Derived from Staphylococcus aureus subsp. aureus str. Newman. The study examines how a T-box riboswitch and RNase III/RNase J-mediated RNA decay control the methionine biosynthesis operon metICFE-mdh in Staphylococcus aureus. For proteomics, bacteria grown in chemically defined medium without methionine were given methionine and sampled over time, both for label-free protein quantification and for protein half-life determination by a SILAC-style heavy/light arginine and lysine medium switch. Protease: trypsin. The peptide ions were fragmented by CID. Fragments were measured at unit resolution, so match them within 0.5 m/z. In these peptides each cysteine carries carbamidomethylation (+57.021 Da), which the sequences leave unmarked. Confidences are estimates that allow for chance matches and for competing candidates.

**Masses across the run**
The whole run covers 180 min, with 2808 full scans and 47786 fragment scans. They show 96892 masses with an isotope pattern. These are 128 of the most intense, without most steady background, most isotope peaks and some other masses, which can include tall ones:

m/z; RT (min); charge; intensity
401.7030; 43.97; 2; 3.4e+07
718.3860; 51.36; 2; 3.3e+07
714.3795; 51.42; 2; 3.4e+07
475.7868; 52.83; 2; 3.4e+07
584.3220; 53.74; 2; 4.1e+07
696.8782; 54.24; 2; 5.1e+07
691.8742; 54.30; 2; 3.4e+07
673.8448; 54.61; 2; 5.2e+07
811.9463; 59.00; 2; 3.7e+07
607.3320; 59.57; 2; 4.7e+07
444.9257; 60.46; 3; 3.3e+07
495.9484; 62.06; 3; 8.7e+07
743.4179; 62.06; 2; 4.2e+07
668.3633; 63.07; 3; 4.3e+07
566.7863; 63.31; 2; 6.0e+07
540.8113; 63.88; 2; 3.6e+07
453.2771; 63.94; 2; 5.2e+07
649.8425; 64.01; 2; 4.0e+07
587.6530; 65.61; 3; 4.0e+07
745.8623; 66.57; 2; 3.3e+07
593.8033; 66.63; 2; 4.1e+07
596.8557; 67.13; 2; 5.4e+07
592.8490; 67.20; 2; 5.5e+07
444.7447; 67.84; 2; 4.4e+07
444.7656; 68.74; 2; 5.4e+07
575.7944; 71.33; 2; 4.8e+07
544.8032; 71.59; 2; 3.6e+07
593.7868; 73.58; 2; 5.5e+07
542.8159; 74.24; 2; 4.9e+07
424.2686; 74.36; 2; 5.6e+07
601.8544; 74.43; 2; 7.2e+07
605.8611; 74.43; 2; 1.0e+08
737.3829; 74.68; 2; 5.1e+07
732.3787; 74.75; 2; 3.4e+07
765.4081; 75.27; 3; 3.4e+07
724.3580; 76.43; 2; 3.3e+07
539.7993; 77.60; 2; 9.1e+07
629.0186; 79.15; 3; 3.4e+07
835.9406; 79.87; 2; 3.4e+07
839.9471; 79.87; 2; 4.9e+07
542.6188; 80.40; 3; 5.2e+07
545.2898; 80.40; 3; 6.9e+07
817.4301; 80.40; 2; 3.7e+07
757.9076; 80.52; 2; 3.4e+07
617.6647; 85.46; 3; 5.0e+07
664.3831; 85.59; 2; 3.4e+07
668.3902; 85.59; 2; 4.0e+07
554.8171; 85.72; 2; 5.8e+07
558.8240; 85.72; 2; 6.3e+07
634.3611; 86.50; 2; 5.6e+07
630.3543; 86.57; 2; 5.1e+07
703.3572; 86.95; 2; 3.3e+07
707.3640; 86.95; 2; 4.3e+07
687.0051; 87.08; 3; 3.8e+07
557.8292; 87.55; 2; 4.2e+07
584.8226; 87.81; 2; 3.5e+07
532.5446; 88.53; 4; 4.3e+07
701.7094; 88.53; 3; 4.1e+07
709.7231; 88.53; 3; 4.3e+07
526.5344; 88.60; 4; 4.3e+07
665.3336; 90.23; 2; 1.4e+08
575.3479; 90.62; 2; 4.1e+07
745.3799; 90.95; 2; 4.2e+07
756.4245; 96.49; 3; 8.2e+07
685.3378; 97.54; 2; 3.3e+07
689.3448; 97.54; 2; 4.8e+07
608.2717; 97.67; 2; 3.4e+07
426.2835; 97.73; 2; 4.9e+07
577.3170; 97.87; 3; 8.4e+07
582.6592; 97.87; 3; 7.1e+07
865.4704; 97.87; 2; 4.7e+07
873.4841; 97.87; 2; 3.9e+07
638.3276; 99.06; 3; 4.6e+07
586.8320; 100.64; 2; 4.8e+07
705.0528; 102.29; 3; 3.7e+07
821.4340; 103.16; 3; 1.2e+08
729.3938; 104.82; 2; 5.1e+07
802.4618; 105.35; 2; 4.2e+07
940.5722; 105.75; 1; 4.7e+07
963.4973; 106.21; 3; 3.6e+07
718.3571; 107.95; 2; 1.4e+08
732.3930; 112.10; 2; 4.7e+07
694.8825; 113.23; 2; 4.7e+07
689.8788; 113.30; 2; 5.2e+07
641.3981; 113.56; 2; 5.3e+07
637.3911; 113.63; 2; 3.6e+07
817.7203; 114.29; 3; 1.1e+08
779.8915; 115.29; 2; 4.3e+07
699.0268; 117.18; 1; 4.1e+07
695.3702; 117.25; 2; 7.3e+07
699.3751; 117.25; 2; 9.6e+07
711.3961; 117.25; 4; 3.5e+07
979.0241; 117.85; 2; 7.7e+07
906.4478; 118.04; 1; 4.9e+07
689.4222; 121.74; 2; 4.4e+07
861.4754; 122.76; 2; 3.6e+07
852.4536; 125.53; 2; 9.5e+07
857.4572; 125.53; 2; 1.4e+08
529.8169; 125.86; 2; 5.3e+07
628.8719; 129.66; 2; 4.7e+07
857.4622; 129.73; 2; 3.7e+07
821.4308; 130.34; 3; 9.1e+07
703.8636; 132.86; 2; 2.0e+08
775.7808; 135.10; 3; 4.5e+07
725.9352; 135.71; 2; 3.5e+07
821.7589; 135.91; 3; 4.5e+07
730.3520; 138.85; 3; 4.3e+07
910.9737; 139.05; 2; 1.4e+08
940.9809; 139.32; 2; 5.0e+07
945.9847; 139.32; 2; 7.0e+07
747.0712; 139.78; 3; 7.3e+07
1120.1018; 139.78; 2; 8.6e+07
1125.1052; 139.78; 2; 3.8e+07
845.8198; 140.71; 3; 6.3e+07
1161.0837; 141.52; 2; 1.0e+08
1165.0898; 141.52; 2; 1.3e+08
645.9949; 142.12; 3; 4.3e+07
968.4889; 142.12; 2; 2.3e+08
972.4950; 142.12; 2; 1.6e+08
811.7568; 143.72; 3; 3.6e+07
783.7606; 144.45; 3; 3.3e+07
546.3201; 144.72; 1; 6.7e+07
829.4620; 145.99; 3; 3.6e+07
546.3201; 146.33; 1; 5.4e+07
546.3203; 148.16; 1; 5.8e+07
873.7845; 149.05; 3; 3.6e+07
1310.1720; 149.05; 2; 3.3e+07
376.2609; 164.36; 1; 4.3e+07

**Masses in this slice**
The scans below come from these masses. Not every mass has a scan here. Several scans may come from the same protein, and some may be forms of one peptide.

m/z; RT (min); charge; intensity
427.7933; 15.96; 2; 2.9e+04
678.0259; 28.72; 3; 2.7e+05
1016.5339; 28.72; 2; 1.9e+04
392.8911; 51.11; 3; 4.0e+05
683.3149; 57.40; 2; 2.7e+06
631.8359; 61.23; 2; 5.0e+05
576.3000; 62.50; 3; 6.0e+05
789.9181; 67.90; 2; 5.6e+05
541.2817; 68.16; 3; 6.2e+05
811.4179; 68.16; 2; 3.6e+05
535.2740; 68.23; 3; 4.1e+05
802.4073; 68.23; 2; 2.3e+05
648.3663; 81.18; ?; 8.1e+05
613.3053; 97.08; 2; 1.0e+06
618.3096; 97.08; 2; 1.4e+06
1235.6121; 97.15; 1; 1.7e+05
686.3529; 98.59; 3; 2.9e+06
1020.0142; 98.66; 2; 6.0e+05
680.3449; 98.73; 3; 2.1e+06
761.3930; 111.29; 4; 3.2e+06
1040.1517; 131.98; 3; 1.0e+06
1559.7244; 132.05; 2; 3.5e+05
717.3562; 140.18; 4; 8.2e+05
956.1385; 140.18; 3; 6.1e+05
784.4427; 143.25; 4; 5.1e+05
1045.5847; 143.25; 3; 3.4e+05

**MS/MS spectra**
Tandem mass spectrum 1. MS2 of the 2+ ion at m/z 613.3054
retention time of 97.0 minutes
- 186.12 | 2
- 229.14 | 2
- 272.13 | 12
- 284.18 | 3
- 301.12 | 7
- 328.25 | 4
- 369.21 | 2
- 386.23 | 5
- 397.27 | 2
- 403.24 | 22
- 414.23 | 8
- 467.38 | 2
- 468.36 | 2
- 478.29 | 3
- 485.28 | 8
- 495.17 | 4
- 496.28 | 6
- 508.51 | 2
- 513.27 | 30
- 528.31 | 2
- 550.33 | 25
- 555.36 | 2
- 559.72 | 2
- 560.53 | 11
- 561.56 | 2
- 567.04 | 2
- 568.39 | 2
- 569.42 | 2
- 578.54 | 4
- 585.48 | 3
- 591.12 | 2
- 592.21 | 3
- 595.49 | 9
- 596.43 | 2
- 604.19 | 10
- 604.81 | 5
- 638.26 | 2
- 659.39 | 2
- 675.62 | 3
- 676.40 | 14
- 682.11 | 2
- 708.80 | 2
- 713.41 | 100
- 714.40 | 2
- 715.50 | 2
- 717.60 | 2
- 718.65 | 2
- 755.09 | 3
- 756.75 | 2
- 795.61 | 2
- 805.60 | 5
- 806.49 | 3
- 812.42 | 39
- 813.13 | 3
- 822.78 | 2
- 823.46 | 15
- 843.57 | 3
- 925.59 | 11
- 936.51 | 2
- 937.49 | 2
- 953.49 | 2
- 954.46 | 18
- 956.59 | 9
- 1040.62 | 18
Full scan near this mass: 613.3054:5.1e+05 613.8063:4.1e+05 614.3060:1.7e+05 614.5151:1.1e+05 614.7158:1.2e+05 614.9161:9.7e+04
Matched peaks: y5 713.41 | y6 812.42 | b5 513.27 | y4 550.33 | y3 403.24 | y8 1040.62 | b8 954.46 | b7 823.46 | b6 676.40 | y2 272.13 | y7 925.59 | prec-H2O++ 604.19 | b4 414.23 | a5 485.28 | b3 301.12 | b5-NH3 496.28 | b3-NH3 284.18 | y5 iso1 714.40 | b6-NH3 659.39 | b4-NH3 397.27 | b8-NH3 937.49 | b8-H2O 936.51 | b2 186.12
Rank 1: GQDLVYFMPR (confident, 99%)

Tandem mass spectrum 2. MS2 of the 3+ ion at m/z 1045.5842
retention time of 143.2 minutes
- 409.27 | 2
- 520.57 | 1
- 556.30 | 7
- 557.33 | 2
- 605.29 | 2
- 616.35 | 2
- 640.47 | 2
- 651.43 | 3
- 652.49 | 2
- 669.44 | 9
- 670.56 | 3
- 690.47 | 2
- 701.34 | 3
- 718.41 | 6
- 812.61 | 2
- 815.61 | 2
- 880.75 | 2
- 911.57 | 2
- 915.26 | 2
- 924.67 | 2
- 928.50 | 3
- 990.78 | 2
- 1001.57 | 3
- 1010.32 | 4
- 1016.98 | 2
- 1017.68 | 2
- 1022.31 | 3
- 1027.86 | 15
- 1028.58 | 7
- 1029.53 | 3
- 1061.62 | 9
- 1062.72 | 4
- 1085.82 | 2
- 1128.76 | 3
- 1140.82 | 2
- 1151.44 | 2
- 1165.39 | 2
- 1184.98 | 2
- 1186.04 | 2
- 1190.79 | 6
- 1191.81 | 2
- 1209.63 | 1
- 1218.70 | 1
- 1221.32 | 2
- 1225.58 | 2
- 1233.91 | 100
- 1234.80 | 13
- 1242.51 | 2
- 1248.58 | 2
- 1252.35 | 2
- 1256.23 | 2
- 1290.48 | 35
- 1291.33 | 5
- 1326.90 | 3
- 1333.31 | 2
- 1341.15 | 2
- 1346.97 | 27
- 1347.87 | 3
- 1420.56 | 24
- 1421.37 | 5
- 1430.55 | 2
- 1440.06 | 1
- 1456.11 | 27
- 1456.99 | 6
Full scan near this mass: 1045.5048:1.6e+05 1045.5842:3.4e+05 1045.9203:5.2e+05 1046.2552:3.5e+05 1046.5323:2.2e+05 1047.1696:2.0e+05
Matched peaks: y22++ 1233.91 | y23++ 1290.48 | y24++ 1346.97 | y26++ 1456.11 | y25++ 1420.56 | b6 669.44 | y10 1061.62 | b5 556.30 | b18-H2O++ 1028.58 | y11 1190.79 | y10 iso1 1062.72 | b6-H2O 651.43 | y12 1326.90 | y20++ 1128.76 | b6 iso1 670.56 | b21++ 1186.04 | y11 iso1 1191.81 | b5 iso1 557.33
Rank 1: SHAFLLPLMQLIDSEIK[Label:13C(6)15N(2)]EPQAIVVAPTR[Label:13C(6)15N(4)] (confident, 99%)

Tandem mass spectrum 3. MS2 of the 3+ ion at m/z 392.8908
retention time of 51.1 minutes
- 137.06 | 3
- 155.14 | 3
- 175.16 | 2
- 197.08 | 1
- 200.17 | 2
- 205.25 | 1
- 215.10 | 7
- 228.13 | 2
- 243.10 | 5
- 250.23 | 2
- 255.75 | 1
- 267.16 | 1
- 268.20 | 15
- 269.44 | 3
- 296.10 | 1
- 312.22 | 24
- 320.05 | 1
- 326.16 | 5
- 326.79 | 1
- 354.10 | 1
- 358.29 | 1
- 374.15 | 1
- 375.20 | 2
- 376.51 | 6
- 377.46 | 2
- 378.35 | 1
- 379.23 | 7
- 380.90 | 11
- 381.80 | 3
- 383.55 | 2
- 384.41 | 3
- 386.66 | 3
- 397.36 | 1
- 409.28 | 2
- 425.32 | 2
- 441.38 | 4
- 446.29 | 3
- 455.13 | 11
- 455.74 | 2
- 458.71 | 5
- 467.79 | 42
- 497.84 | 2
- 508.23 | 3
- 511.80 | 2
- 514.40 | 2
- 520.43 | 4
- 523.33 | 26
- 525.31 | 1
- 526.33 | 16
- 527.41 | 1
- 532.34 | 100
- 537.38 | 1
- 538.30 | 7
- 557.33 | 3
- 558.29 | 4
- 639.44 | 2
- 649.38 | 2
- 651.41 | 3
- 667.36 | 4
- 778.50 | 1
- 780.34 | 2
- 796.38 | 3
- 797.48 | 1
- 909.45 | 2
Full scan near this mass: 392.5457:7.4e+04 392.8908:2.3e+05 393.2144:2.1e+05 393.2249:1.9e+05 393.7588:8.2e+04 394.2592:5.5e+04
Matched peaks: y8++ 532.34 | y7++ 467.79 | y8-H2O++ 523.33 | y4 526.33 | y2 268.20 | b7++ 455.13 | a2 215.10 | y3-H2O 379.23 | b4 538.30 | b5++ 326.16 | b2 243.10 | b7-H2O++ 446.29 | b5 651.41 | y1-H2O 137.06 | y1 155.14 | b6 780.34 | b3 409.28 | y4 iso1 527.41
Rank 1: LER[Label:13C(6)15N(4)]ELEELK[Label:13C(6)15N(2)] (confident, 99%)

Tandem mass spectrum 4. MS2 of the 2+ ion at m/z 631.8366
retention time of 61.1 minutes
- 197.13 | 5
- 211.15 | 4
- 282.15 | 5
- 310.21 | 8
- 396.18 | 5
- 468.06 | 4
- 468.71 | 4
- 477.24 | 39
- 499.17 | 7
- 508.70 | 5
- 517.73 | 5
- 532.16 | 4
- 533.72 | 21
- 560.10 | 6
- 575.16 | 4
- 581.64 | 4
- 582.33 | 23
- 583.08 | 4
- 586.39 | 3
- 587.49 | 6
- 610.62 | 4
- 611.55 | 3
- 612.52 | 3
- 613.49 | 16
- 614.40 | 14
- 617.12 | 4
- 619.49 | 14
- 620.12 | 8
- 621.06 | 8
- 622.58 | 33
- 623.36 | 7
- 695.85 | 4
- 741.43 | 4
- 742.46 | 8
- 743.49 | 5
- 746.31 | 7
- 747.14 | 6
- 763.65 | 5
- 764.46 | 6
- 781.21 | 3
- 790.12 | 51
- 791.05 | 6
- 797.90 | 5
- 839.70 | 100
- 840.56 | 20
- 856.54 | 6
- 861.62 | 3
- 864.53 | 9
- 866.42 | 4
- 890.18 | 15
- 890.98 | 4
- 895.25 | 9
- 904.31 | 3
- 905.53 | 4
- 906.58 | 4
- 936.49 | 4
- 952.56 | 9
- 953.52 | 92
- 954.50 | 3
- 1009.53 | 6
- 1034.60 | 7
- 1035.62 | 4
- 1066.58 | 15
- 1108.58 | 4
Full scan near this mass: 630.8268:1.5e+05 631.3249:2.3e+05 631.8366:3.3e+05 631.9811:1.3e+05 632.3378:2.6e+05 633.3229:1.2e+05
Matched peaks: y9 953.52 | y9++ 477.24 | prec-H2O++ 622.58 | y11++ 582.33 | y10++ 533.72 | y10 1066.58 | y7 742.46 | b3 310.21 | y4 499.17 | b10 1009.53 | y8 856.54 | b8 764.46 | y7 iso1 743.49 | a3 282.15 | b2 197.13 | b11 1108.58 | y9-NH3 936.49 | y9 iso1 954.50
Rank 1: VPLPNGGEMNVK[Label:13C(6)15N(2)] (confident, 99%)

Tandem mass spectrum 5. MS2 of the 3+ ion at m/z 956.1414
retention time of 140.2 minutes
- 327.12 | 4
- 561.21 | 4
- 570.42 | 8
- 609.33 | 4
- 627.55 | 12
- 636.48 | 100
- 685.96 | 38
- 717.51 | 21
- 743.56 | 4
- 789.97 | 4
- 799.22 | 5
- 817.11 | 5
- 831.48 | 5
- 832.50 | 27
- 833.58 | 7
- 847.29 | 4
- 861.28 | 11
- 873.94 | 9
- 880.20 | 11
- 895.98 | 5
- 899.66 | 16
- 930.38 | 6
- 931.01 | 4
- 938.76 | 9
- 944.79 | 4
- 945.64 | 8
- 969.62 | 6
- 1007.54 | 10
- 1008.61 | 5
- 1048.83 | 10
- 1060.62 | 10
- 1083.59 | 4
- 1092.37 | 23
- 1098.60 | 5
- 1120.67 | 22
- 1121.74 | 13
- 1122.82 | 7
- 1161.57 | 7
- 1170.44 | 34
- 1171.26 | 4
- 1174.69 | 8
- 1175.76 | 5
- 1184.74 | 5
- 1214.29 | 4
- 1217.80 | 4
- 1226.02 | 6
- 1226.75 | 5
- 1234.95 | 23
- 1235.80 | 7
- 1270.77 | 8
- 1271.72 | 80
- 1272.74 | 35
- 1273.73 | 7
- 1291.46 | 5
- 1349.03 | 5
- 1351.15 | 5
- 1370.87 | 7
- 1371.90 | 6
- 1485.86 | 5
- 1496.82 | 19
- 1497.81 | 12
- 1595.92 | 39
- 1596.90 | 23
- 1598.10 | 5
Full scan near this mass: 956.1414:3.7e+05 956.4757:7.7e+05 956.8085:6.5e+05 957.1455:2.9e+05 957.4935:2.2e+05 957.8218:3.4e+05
Matched peaks: y10++ 636.48 | y10 1271.72 | b15 1595.92 | y11++ 685.96 | y10 iso1 1272.74 | y20++ 1170.44 | y6 832.50 | y21++ 1234.95 | y18++ 1092.37 | b15 iso1 1596.90 | b11 1120.67 | y5 717.51 | b14 1496.82 | y23+++ 899.66 | b11 iso1 1121.74 | b14 iso1 1497.81 | y22+++ 861.28 | b10 1007.54 | y8 1060.62 | y17++ 1048.83 | y14++ 873.94 | y9 1174.69 | y7 945.64 | y4 570.42 | y6 iso1 833.58 | y11 1370.87 | y11 iso1 1371.90 | y13++ 817.11 | y9 iso1 1175.76 | b10 iso1 1008.61 | y12 1485.86 | y23++ 1349.03 | y22++ 1291.46 | b16++ 847.29 | b12-NH3 1217.80
Rank 1: GIDIEGVSHVINFDVPNDIDFFTHR[Label:13C(6)15N(4)] (confident, 99%)

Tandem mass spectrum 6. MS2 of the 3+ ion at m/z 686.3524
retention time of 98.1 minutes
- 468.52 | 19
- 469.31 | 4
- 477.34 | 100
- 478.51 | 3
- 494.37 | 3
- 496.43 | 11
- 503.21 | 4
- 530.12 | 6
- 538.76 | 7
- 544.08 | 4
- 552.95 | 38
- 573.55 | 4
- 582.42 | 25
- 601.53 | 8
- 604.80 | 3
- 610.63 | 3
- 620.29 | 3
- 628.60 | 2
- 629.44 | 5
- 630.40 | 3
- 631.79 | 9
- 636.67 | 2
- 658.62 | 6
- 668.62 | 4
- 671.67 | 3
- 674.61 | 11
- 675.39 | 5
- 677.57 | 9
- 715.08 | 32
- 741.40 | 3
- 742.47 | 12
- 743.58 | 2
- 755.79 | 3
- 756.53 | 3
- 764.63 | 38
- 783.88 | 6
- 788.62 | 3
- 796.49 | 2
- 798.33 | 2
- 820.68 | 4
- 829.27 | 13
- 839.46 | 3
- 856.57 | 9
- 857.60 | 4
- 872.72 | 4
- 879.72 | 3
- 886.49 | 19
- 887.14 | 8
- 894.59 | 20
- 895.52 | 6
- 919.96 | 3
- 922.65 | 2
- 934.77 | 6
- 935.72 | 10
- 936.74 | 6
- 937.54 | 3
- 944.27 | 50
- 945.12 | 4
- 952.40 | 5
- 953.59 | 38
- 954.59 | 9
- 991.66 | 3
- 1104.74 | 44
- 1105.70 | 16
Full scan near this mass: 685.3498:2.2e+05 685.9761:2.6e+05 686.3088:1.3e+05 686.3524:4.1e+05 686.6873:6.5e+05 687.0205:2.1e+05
Compared with scan 4, the neutral mass is about 794.38 Da heavier. Shared peaks include scan 4's y7, y8, y9, y9++ and y11++. Shifted by that mass: that scan's b2 to 991.66 (b9 here), b3 to 1104.74 (b10 here).
Matched peaks: y9++ 477.34 | y17++ 944.27 | b10 1104.74 | y14++ 764.63 | b10++ 552.95 | y9 953.59 | y13++ 715.08 | y11++ 582.42 | b8 894.59 | y16++ 886.49 | y9-H2O++ 468.52 | b10 iso1 1105.70 | y15++ 829.27 | y7 742.47 | b9++ 496.43 | y8 856.57 | y9 iso1 954.59 | y12++ 631.79 | b11++ 601.53 | b8 iso1 895.52 | b6 629.44 | y8 iso1 857.60 | b6 iso1 630.40 | y8-NH3 839.46 | b9 991.66 | y7 iso1 743.58
Rank 1: GLDDEVR[Label:13C(6)15N(4)]VPLPNGGEMNVK[Label:13C(6)15N(2)] (confident, 99%)

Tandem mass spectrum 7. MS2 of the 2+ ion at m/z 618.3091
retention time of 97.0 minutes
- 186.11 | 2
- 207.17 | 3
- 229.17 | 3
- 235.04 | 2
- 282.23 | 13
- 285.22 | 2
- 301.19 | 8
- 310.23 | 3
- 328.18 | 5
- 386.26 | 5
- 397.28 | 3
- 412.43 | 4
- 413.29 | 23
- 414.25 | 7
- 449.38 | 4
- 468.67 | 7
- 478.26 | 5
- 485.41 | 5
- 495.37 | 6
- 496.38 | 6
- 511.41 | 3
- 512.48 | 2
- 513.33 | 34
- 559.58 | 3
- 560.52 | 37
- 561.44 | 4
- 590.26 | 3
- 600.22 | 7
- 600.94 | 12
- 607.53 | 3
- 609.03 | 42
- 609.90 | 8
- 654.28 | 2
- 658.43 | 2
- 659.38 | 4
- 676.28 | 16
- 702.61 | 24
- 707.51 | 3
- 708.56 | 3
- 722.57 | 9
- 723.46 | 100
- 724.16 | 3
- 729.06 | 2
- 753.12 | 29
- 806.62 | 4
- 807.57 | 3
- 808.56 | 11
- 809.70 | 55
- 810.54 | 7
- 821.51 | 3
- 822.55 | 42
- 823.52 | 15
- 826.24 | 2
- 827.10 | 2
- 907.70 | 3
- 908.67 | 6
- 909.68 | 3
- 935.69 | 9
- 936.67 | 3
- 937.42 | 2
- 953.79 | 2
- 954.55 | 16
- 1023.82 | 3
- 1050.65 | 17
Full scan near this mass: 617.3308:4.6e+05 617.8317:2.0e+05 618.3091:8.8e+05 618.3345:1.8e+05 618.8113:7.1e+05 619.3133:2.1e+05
Compared with scan 1, this peptide measures about 10.01 Da heavier. The peaks in common include that scan's b2, b3, b4, b5, b6, b7 and b8. Moved by the same mass: that scan's y2 to 282.23, y3 to 413.29, y4 to 560.52, y5 to 723.46, y6 to 822.55.
Matched peaks: y5 723.46 | prec-H2O++ 609.03 | y6 822.55 | y4 560.52 | b5 513.33 | y3 413.29 | y8 1050.65 | b6 676.28 | b8 954.55 | b7 823.52 | y2 282.23 | y7 935.69 | b3 301.19 | b4 414.25 | b5-H2O 495.37 | a5 485.41 | a4 386.26 | y4 iso1 561.44 | b6-NH3 659.38 | b4-NH3 397.28 | b2 186.11 | b8-NH3 937.42 | b6-H2O 658.43
Rank 1: GQDLVYFMPR[Label:13C(6)15N(4)] (confident, 99%)

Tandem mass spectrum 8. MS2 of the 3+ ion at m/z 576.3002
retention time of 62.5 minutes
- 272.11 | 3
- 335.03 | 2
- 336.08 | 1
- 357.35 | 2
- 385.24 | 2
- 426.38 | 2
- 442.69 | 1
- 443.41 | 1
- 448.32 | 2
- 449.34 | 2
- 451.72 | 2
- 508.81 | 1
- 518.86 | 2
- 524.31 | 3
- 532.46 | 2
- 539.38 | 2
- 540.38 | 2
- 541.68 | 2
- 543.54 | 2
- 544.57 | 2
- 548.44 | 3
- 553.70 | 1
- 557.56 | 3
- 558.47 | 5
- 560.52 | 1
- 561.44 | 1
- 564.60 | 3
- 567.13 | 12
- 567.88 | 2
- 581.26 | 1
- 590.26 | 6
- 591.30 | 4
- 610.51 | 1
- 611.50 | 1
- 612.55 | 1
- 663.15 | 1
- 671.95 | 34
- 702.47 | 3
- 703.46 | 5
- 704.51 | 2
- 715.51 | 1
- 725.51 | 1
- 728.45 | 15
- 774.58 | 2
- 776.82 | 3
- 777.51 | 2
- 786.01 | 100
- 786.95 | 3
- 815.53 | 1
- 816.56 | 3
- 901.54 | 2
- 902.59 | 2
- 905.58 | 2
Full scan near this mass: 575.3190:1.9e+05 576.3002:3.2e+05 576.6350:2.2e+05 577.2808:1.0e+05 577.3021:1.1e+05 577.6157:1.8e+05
Matched peaks: y12++ 786.01 | y10++ 671.95 | y11++ 728.45 | b3 272.11 | y6 816.56 | b5 548.44 | a4 357.35
Rank 1: GVDIYYISDR[Label:13C(6)15N(4)]DK[Label:13C(6)15N(2)]EK[Label:13C(6)15N(2)] (confident, 99%)

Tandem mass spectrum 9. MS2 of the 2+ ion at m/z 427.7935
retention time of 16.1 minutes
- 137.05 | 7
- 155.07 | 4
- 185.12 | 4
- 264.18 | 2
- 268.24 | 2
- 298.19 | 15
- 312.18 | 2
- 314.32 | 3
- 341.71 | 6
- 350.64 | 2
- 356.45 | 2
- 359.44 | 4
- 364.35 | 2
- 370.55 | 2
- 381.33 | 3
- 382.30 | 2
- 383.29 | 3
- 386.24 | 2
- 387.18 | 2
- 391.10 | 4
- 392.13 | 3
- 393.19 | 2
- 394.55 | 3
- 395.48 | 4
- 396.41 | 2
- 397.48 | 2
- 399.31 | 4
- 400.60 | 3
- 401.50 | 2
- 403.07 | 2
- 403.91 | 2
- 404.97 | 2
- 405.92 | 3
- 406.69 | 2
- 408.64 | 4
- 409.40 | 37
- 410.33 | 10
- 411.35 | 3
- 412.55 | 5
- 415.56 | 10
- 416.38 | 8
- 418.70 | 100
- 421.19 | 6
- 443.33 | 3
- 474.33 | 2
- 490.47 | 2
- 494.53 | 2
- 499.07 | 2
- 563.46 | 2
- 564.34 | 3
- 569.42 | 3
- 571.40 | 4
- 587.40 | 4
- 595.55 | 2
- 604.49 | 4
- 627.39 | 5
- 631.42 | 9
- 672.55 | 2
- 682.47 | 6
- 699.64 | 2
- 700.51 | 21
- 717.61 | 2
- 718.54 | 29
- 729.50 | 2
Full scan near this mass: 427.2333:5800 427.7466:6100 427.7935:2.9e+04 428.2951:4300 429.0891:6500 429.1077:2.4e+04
Matched peaks: prec-H2O++ 418.70 | y6 718.54 | b6 700.51 | y5 631.42 | b6-H2O 682.47 | b5 587.40 | y1 155.07 | y3 381.33 | b5-H2O 569.42 | y2 268.24 | b4 474.33
Rank 1: K[Label:13C(6)15N(2)]SHILLK[Label:13C(6)15N(2)] (confident, 99%)

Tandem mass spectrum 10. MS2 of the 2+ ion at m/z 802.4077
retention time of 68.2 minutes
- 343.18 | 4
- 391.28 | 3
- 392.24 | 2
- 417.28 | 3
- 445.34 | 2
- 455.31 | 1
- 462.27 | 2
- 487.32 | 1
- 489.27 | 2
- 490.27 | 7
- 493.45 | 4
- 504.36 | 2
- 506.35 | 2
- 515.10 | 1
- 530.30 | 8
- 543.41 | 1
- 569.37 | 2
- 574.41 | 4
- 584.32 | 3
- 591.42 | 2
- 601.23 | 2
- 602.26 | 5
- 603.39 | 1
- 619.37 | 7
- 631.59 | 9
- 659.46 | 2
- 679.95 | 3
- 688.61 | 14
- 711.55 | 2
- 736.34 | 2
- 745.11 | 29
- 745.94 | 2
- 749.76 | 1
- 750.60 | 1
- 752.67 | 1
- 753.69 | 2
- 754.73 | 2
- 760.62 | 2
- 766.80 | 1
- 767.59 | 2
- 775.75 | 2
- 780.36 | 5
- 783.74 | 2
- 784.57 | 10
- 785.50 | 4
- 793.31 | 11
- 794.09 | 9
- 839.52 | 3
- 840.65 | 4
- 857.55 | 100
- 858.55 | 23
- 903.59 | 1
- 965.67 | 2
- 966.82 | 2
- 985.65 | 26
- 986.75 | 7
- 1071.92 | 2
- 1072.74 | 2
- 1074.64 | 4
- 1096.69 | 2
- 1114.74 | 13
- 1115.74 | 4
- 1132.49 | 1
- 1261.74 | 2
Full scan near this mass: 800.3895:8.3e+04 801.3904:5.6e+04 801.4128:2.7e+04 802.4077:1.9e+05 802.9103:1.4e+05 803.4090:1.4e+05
Matched peaks: y7 857.55 | y12++ 745.11 | y8 985.65 | y7 iso1 858.55 | y11++ 688.61 | y9 1114.74 | prec-H2O++ 793.31 | y10++ 631.59 | y4 530.30 | y8 iso1 986.75 | b4 490.27 | b5 619.37 | b5-NH3 602.26 | y9 iso1 1115.74 | y8++ 493.45 | b9 1074.64 | b3 343.18 | y7-NH3 840.65 | y3 417.28 | y7-H2O 839.52 | y10 1261.74 | y6 760.62 | b5-H2O 601.23 | y5 659.46 | a4 462.27 | b5-NH3 iso1 603.39
Rank 1: DLNFEKPTEIQNR (confident, 99%)

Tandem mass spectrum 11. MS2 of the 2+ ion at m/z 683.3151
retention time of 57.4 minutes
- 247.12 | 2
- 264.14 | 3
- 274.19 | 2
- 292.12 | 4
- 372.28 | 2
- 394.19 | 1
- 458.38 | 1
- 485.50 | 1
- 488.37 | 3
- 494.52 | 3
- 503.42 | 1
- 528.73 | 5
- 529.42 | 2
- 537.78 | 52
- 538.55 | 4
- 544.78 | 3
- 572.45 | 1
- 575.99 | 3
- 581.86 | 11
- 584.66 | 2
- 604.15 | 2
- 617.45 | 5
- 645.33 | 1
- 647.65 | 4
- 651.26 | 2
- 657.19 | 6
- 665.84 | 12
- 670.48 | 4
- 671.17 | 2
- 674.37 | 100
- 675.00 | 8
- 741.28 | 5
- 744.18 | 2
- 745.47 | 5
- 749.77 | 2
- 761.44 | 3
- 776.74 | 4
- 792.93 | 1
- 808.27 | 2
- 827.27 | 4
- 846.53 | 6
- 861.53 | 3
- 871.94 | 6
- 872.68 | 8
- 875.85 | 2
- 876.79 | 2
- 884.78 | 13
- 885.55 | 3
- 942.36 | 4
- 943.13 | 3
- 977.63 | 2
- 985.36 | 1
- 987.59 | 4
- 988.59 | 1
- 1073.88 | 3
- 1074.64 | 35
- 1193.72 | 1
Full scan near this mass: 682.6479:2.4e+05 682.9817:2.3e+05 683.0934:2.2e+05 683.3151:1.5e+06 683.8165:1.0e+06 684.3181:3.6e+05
Matched peaks: prec-H2O++ 674.37 | y9++ 537.78 | y9 1074.64 | y7 846.53 | y6 745.47 | y5 617.45 | b2 292.12 | a2 264.14 | y4 488.37 | b7-NH3 861.53 | y8 977.63 | b2-H2O 274.19 | b3-NH3 372.28
Rank 1: QYPMTQEGFEK[Label:13C(6)15N(2)] (confident, 99%)

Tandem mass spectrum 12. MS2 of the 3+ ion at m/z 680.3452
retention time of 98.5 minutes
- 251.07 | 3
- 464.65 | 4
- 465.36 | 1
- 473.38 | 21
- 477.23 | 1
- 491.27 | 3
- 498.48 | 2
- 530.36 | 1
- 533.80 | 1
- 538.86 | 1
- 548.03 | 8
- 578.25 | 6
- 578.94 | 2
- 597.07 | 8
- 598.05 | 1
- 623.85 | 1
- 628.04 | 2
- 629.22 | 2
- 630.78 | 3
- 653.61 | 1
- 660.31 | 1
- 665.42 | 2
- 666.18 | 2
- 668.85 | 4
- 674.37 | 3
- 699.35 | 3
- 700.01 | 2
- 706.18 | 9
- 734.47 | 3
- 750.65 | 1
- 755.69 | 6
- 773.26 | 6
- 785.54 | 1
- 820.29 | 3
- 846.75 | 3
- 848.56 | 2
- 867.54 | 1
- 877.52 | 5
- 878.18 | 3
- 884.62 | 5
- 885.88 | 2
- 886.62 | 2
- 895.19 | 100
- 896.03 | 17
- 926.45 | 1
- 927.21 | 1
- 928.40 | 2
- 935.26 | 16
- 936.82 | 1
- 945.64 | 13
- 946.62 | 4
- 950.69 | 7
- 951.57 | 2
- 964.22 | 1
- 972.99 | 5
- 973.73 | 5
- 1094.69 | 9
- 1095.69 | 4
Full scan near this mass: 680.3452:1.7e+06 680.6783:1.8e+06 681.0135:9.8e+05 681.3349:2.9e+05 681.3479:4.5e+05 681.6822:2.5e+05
Relative to scan 6, the neutral mass is about 18.02 Da lighter. Shifted by that mass, divided by the ion's charge: that scan's y13++ to 706.18, y14++ to 755.69, y15++ to 820.29, y16++ to 877.52, y17++ to 935.26.
Matched peaks: y9++ or y4-H2O 473.38 | y17++ 935.26 | y9 945.64 | b10 1094.69 | y13++ 706.18 | b10++ 548.03 | y14++ 755.69 | y16++ 877.52 | b8 884.62 | y9 iso1 946.62 | b10 iso1 1095.69 | y7 734.47 | y15++ 820.29 | y12++ 628.04
Rank 1: GLDDEVRVPLPNGGEMNVK (confident, 99%)

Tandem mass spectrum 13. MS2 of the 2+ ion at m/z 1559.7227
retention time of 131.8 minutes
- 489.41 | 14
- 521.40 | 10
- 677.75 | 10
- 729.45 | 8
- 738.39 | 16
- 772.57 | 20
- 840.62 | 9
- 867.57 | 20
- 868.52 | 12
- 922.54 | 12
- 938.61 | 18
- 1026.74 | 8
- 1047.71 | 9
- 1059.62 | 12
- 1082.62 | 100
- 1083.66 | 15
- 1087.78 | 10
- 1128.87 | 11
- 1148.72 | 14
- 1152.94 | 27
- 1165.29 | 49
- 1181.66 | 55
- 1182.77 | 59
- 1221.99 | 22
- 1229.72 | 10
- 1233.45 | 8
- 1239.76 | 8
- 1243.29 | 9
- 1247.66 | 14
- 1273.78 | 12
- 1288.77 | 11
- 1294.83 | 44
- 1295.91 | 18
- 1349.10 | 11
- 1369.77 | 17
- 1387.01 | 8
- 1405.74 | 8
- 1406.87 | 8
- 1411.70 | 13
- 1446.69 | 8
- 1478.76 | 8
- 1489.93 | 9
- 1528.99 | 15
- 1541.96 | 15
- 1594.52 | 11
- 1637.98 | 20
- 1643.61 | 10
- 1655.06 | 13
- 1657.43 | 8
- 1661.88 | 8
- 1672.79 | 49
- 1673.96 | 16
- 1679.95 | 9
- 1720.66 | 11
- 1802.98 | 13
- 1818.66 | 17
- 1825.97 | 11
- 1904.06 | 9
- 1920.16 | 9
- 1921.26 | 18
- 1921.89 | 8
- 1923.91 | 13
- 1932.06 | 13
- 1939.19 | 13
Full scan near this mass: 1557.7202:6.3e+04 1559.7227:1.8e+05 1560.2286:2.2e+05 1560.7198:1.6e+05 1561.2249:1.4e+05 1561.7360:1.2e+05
Matched peaks: y11 1082.62 | y12 1181.66 | y16 1672.79 | y22++ 1165.29 | y13 1294.83 | y23++ 1221.99 | y8 867.57 | b7-H2O 772.57 | y13 iso1 1295.91 | y9 938.61 | y16 iso1 1673.96 | y7 738.39 | y11 iso1 1083.66 | b10 1059.62 | y8 iso1 868.52 | b17-H2O 1920.16 | b13 1446.69 | y14-NH3 1405.74 | y14-NH3 iso1 1406.87
Rank 1: TVTFVELPGDEEESYQIVGSAESDAFNGK (fairly confident, 90%)

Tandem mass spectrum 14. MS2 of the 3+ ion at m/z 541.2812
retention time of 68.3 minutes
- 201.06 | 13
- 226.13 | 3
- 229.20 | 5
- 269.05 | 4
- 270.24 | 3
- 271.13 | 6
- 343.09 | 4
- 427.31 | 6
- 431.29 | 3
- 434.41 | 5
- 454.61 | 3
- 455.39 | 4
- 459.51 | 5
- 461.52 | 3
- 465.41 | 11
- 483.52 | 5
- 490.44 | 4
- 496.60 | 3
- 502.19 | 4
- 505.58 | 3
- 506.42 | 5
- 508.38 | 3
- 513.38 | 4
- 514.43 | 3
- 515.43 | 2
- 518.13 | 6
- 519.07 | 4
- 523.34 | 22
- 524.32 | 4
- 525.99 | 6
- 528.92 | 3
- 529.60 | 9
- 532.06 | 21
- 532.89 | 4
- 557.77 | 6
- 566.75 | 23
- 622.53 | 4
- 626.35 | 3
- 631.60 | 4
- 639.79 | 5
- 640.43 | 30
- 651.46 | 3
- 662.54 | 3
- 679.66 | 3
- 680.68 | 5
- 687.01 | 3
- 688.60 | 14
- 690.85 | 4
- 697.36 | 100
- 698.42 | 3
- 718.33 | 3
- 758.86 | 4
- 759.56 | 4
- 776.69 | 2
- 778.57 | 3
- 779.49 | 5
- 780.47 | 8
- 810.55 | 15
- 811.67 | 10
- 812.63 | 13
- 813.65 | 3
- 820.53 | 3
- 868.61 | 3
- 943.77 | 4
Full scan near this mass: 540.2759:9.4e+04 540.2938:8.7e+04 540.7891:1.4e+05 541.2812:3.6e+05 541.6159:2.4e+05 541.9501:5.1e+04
Against scan 10, this peptide measures about 18.02 Da heavier. The peaks in common include scan 10's b3. Moved by the same mass, divided by the ion's charge: that scan's y10++ to 640.43, y11++ to 697.36.
Matched peaks: y11++ 697.36 | y10++ 640.43 | y9++ 566.75 | y4-NH3 523.34 | y11-H2O++ 688.60 | a2 201.06 | y11+++ 465.41 | b2 229.20 | y7++ 434.41 | y4-NH3 iso1 524.32 | b3 343.09
Rank 1: DLNFEK[Label:13C(6)15N(2)]PTEIQNR[Label:13C(6)15N(4)] (confident, 99%)

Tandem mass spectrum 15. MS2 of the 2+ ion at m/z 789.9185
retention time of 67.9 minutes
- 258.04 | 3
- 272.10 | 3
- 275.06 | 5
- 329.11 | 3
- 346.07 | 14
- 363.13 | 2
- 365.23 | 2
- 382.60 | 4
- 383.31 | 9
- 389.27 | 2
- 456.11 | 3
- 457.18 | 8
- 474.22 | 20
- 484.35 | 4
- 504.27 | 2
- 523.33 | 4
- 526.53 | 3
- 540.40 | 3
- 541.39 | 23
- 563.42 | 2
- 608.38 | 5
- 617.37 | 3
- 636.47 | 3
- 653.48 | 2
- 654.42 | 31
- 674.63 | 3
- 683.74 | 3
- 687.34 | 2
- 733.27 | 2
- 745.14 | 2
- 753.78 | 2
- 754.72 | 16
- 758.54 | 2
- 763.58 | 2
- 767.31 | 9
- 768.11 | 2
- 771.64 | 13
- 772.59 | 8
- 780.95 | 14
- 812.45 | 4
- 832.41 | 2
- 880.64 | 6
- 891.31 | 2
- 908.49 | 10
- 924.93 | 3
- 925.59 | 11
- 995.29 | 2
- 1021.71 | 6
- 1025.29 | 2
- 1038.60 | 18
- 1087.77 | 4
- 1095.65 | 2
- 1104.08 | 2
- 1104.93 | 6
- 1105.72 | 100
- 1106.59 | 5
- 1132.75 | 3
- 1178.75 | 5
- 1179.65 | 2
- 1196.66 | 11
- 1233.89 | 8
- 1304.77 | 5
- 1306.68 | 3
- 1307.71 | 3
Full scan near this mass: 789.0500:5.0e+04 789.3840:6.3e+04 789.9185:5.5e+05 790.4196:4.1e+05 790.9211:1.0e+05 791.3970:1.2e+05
Matched peaks: y10 1105.72 | y6 654.42 | y5 541.39 | b4 474.22 | b9 1038.60 | b3 346.07 | prec-H2O++ 780.95 | b8 925.59 | b11 1196.66 | b8-NH3 908.49 | y3 383.31 | y11 1233.89 | b4-NH3 457.18 | b9-NH3 1021.71 | y8 880.64 | y12 1304.77 | y10 iso1 1106.59 | b11-H2O 1178.75 | b2 275.06 | y5-H2O 523.33 | y4 484.35 | b7 812.45 | y10-H2O 1087.77 | y11++ 617.37 | b2-NH3 258.04 | b3-NH3 329.11 | y6-H2O 636.47 | b10 1095.65 | y3-H2O 365.23
Rank 1: CNAQPQLIIGTPTR[Label:13C(6)15N(4)] (confident, 99%)

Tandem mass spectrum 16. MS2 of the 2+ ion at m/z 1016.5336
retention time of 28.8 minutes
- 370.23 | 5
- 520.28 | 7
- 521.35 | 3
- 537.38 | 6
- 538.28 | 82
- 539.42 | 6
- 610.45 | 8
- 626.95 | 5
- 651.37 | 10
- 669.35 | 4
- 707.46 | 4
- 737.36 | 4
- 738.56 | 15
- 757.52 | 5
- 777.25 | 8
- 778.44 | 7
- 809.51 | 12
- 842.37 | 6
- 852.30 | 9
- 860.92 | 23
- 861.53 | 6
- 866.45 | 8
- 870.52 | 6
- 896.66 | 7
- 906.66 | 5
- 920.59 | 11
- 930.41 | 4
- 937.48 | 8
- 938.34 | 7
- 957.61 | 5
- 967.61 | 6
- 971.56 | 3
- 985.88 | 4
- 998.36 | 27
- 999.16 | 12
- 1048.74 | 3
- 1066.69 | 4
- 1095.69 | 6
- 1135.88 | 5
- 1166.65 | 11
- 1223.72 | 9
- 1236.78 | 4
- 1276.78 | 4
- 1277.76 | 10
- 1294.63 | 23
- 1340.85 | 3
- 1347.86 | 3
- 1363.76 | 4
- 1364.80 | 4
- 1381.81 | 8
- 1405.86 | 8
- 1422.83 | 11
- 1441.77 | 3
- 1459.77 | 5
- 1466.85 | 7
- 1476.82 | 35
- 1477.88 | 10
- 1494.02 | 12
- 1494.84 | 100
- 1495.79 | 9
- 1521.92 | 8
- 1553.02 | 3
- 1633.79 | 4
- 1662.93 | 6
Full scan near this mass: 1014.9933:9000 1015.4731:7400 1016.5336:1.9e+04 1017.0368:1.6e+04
Matched peaks: b14 1494.84 | y5 538.28 | b14-H2O 1476.82 | y12 or b12 1294.63 | y7 or b7 738.56 | y8 809.51 | y11 1166.65 | y13 1422.83 | y9-NH3 920.59 | b12-NH3 or y12-NH3 1277.76 | y6 651.37 | b11 1223.72 | b14 iso1 1495.79 | y14 1521.92 | b6 610.45 | y13-NH3 1405.86 | y9 937.48 | b8 866.45 | b13 1381.81 | a14 1466.85 | y5-H2O 520.28 | b9 967.61 | y5 iso1 539.42 | b16 1662.93 | b10 1095.69 | y16++ 861.53 | y3 370.23 | b13-NH3 1364.80 | b13-H2O 1363.76 | y15-NH3 1633.79 | y10-NH3 1048.74
Rank 1: K[Label:13C(6)15N(2)]SSAEVQQTQQASIPASQK[Label:13C(6)15N(2)] (confident, 99%)

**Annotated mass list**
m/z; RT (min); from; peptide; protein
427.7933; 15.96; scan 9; K[Label:13C(6)15N(2)]SHILLK[Label:13C(6)15N(2)]; 5'-nucleotidase, lipoprotein e(P4) family protein (A0A0H3K5Z1)
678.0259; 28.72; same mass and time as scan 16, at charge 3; K[Label:13C(6)15N(2)]SSAEVQQTQQASIPASQK[Label:13C(6)15N(2)]; 5'-nucleotidase, lipoprotein e(P4) family protein (A0A0H3K5Z1)
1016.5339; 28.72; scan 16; K[Label:13C(6)15N(2)]SSAEVQQTQQASIPASQK[Label:13C(6)15N(2)]; 5'-nucleotidase, lipoprotein e(P4) family protein (A0A0H3K5Z1)
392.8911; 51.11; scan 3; LER[Label:13C(6)15N(4)]ELEELK[Label:13C(6)15N(2)]; greA
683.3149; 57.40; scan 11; QYPMTQEGFEK[Label:13C(6)15N(2)]; greA
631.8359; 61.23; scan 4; VPLPNGGEMNVK[Label:13C(6)15N(2)]; greA
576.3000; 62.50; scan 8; GVDIYYISDR[Label:13C(6)15N(4)]DK[Label:13C(6)15N(2)]EK[Label:13C(6)15N(2)]; 5'-nucleotidase, lipoprotein e(P4) family protein (A0A0H3K5Z1)
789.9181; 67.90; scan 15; CNAQPQLIIGTPTR[Label:13C(6)15N(4)]; cshB
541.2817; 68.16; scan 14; DLNFEK[Label:13C(6)15N(2)]PTEIQNR[Label:13C(6)15N(4)]; cshB
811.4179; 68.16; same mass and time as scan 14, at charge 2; DLNFEK[Label:13C(6)15N(2)]PTEIQNR[Label:13C(6)15N(4)]; cshB
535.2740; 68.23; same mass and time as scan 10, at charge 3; DLNFEKPTEIQNR; cshB
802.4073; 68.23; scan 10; DLNFEKPTEIQNR; cshB
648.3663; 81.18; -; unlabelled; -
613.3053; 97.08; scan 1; GQDLVYFMPR; SAV1428
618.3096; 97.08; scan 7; GQDLVYFMPR[Label:13C(6)15N(4)]; SAV1428
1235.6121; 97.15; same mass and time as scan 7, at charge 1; GQDLVYFMPR[Label:13C(6)15N(4)]; SAV1428
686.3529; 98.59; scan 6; GLDDEVR[Label:13C(6)15N(4)]VPLPNGGEMNVK[Label:13C(6)15N(2)]; greA
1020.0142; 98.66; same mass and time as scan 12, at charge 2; GLDDEVRVPLPNGGEMNVK; greA
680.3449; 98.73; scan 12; GLDDEVRVPLPNGGEMNVK; greA
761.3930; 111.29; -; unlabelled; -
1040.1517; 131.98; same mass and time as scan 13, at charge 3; TVTFVELPGDEEESYQIVGSAESDAFNGK; greA
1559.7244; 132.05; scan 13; TVTFVELPGDEEESYQIVGSAESDAFNGK; greA
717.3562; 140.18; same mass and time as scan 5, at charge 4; GIDIEGVSHVINFDVPNDIDFFTHR[Label:13C(6)15N(4)]; cshB
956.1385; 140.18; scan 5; GIDIEGVSHVINFDVPNDIDFFTHR[Label:13C(6)15N(4)]; cshB
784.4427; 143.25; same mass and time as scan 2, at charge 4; SHAFLLPLMQLIDSEIK[Label:13C(6)15N(2)]EPQAIVVAPTR[Label:13C(6)15N(4)]; cshB
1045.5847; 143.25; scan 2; SHAFLLPLMQLIDSEIK[Label:13C(6)15N(2)]EPQAIVVAPTR[Label:13C(6)15N(4)]; cshB

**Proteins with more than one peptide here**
- Scans 2, 5, 10, 14 and 15: 4 peptides of DEAD-box ATP-dependent RNA helicase CshB (cshB, A0A0H3KGR0). These scans cover residues 21-33, 55-82, 120-133 and 306-330 of its 448 residues.
- Scans 3, 4, 6, 11, 12 and 13: 5 peptides of Transcription elongation factor GreA (greA, A6QHF1). These scans cover residues 6-25, 92-120 and 135-153 of its 158 residues.
- Scans 8, 9 and 16: 3 peptides of 5'-nucleotidase, lipoprotein e(P4) family protein (NWMN_0249, A0A0H3K5Z1). These scans cover residues 32-50, 155-168 and 187-193 of its 296 residues.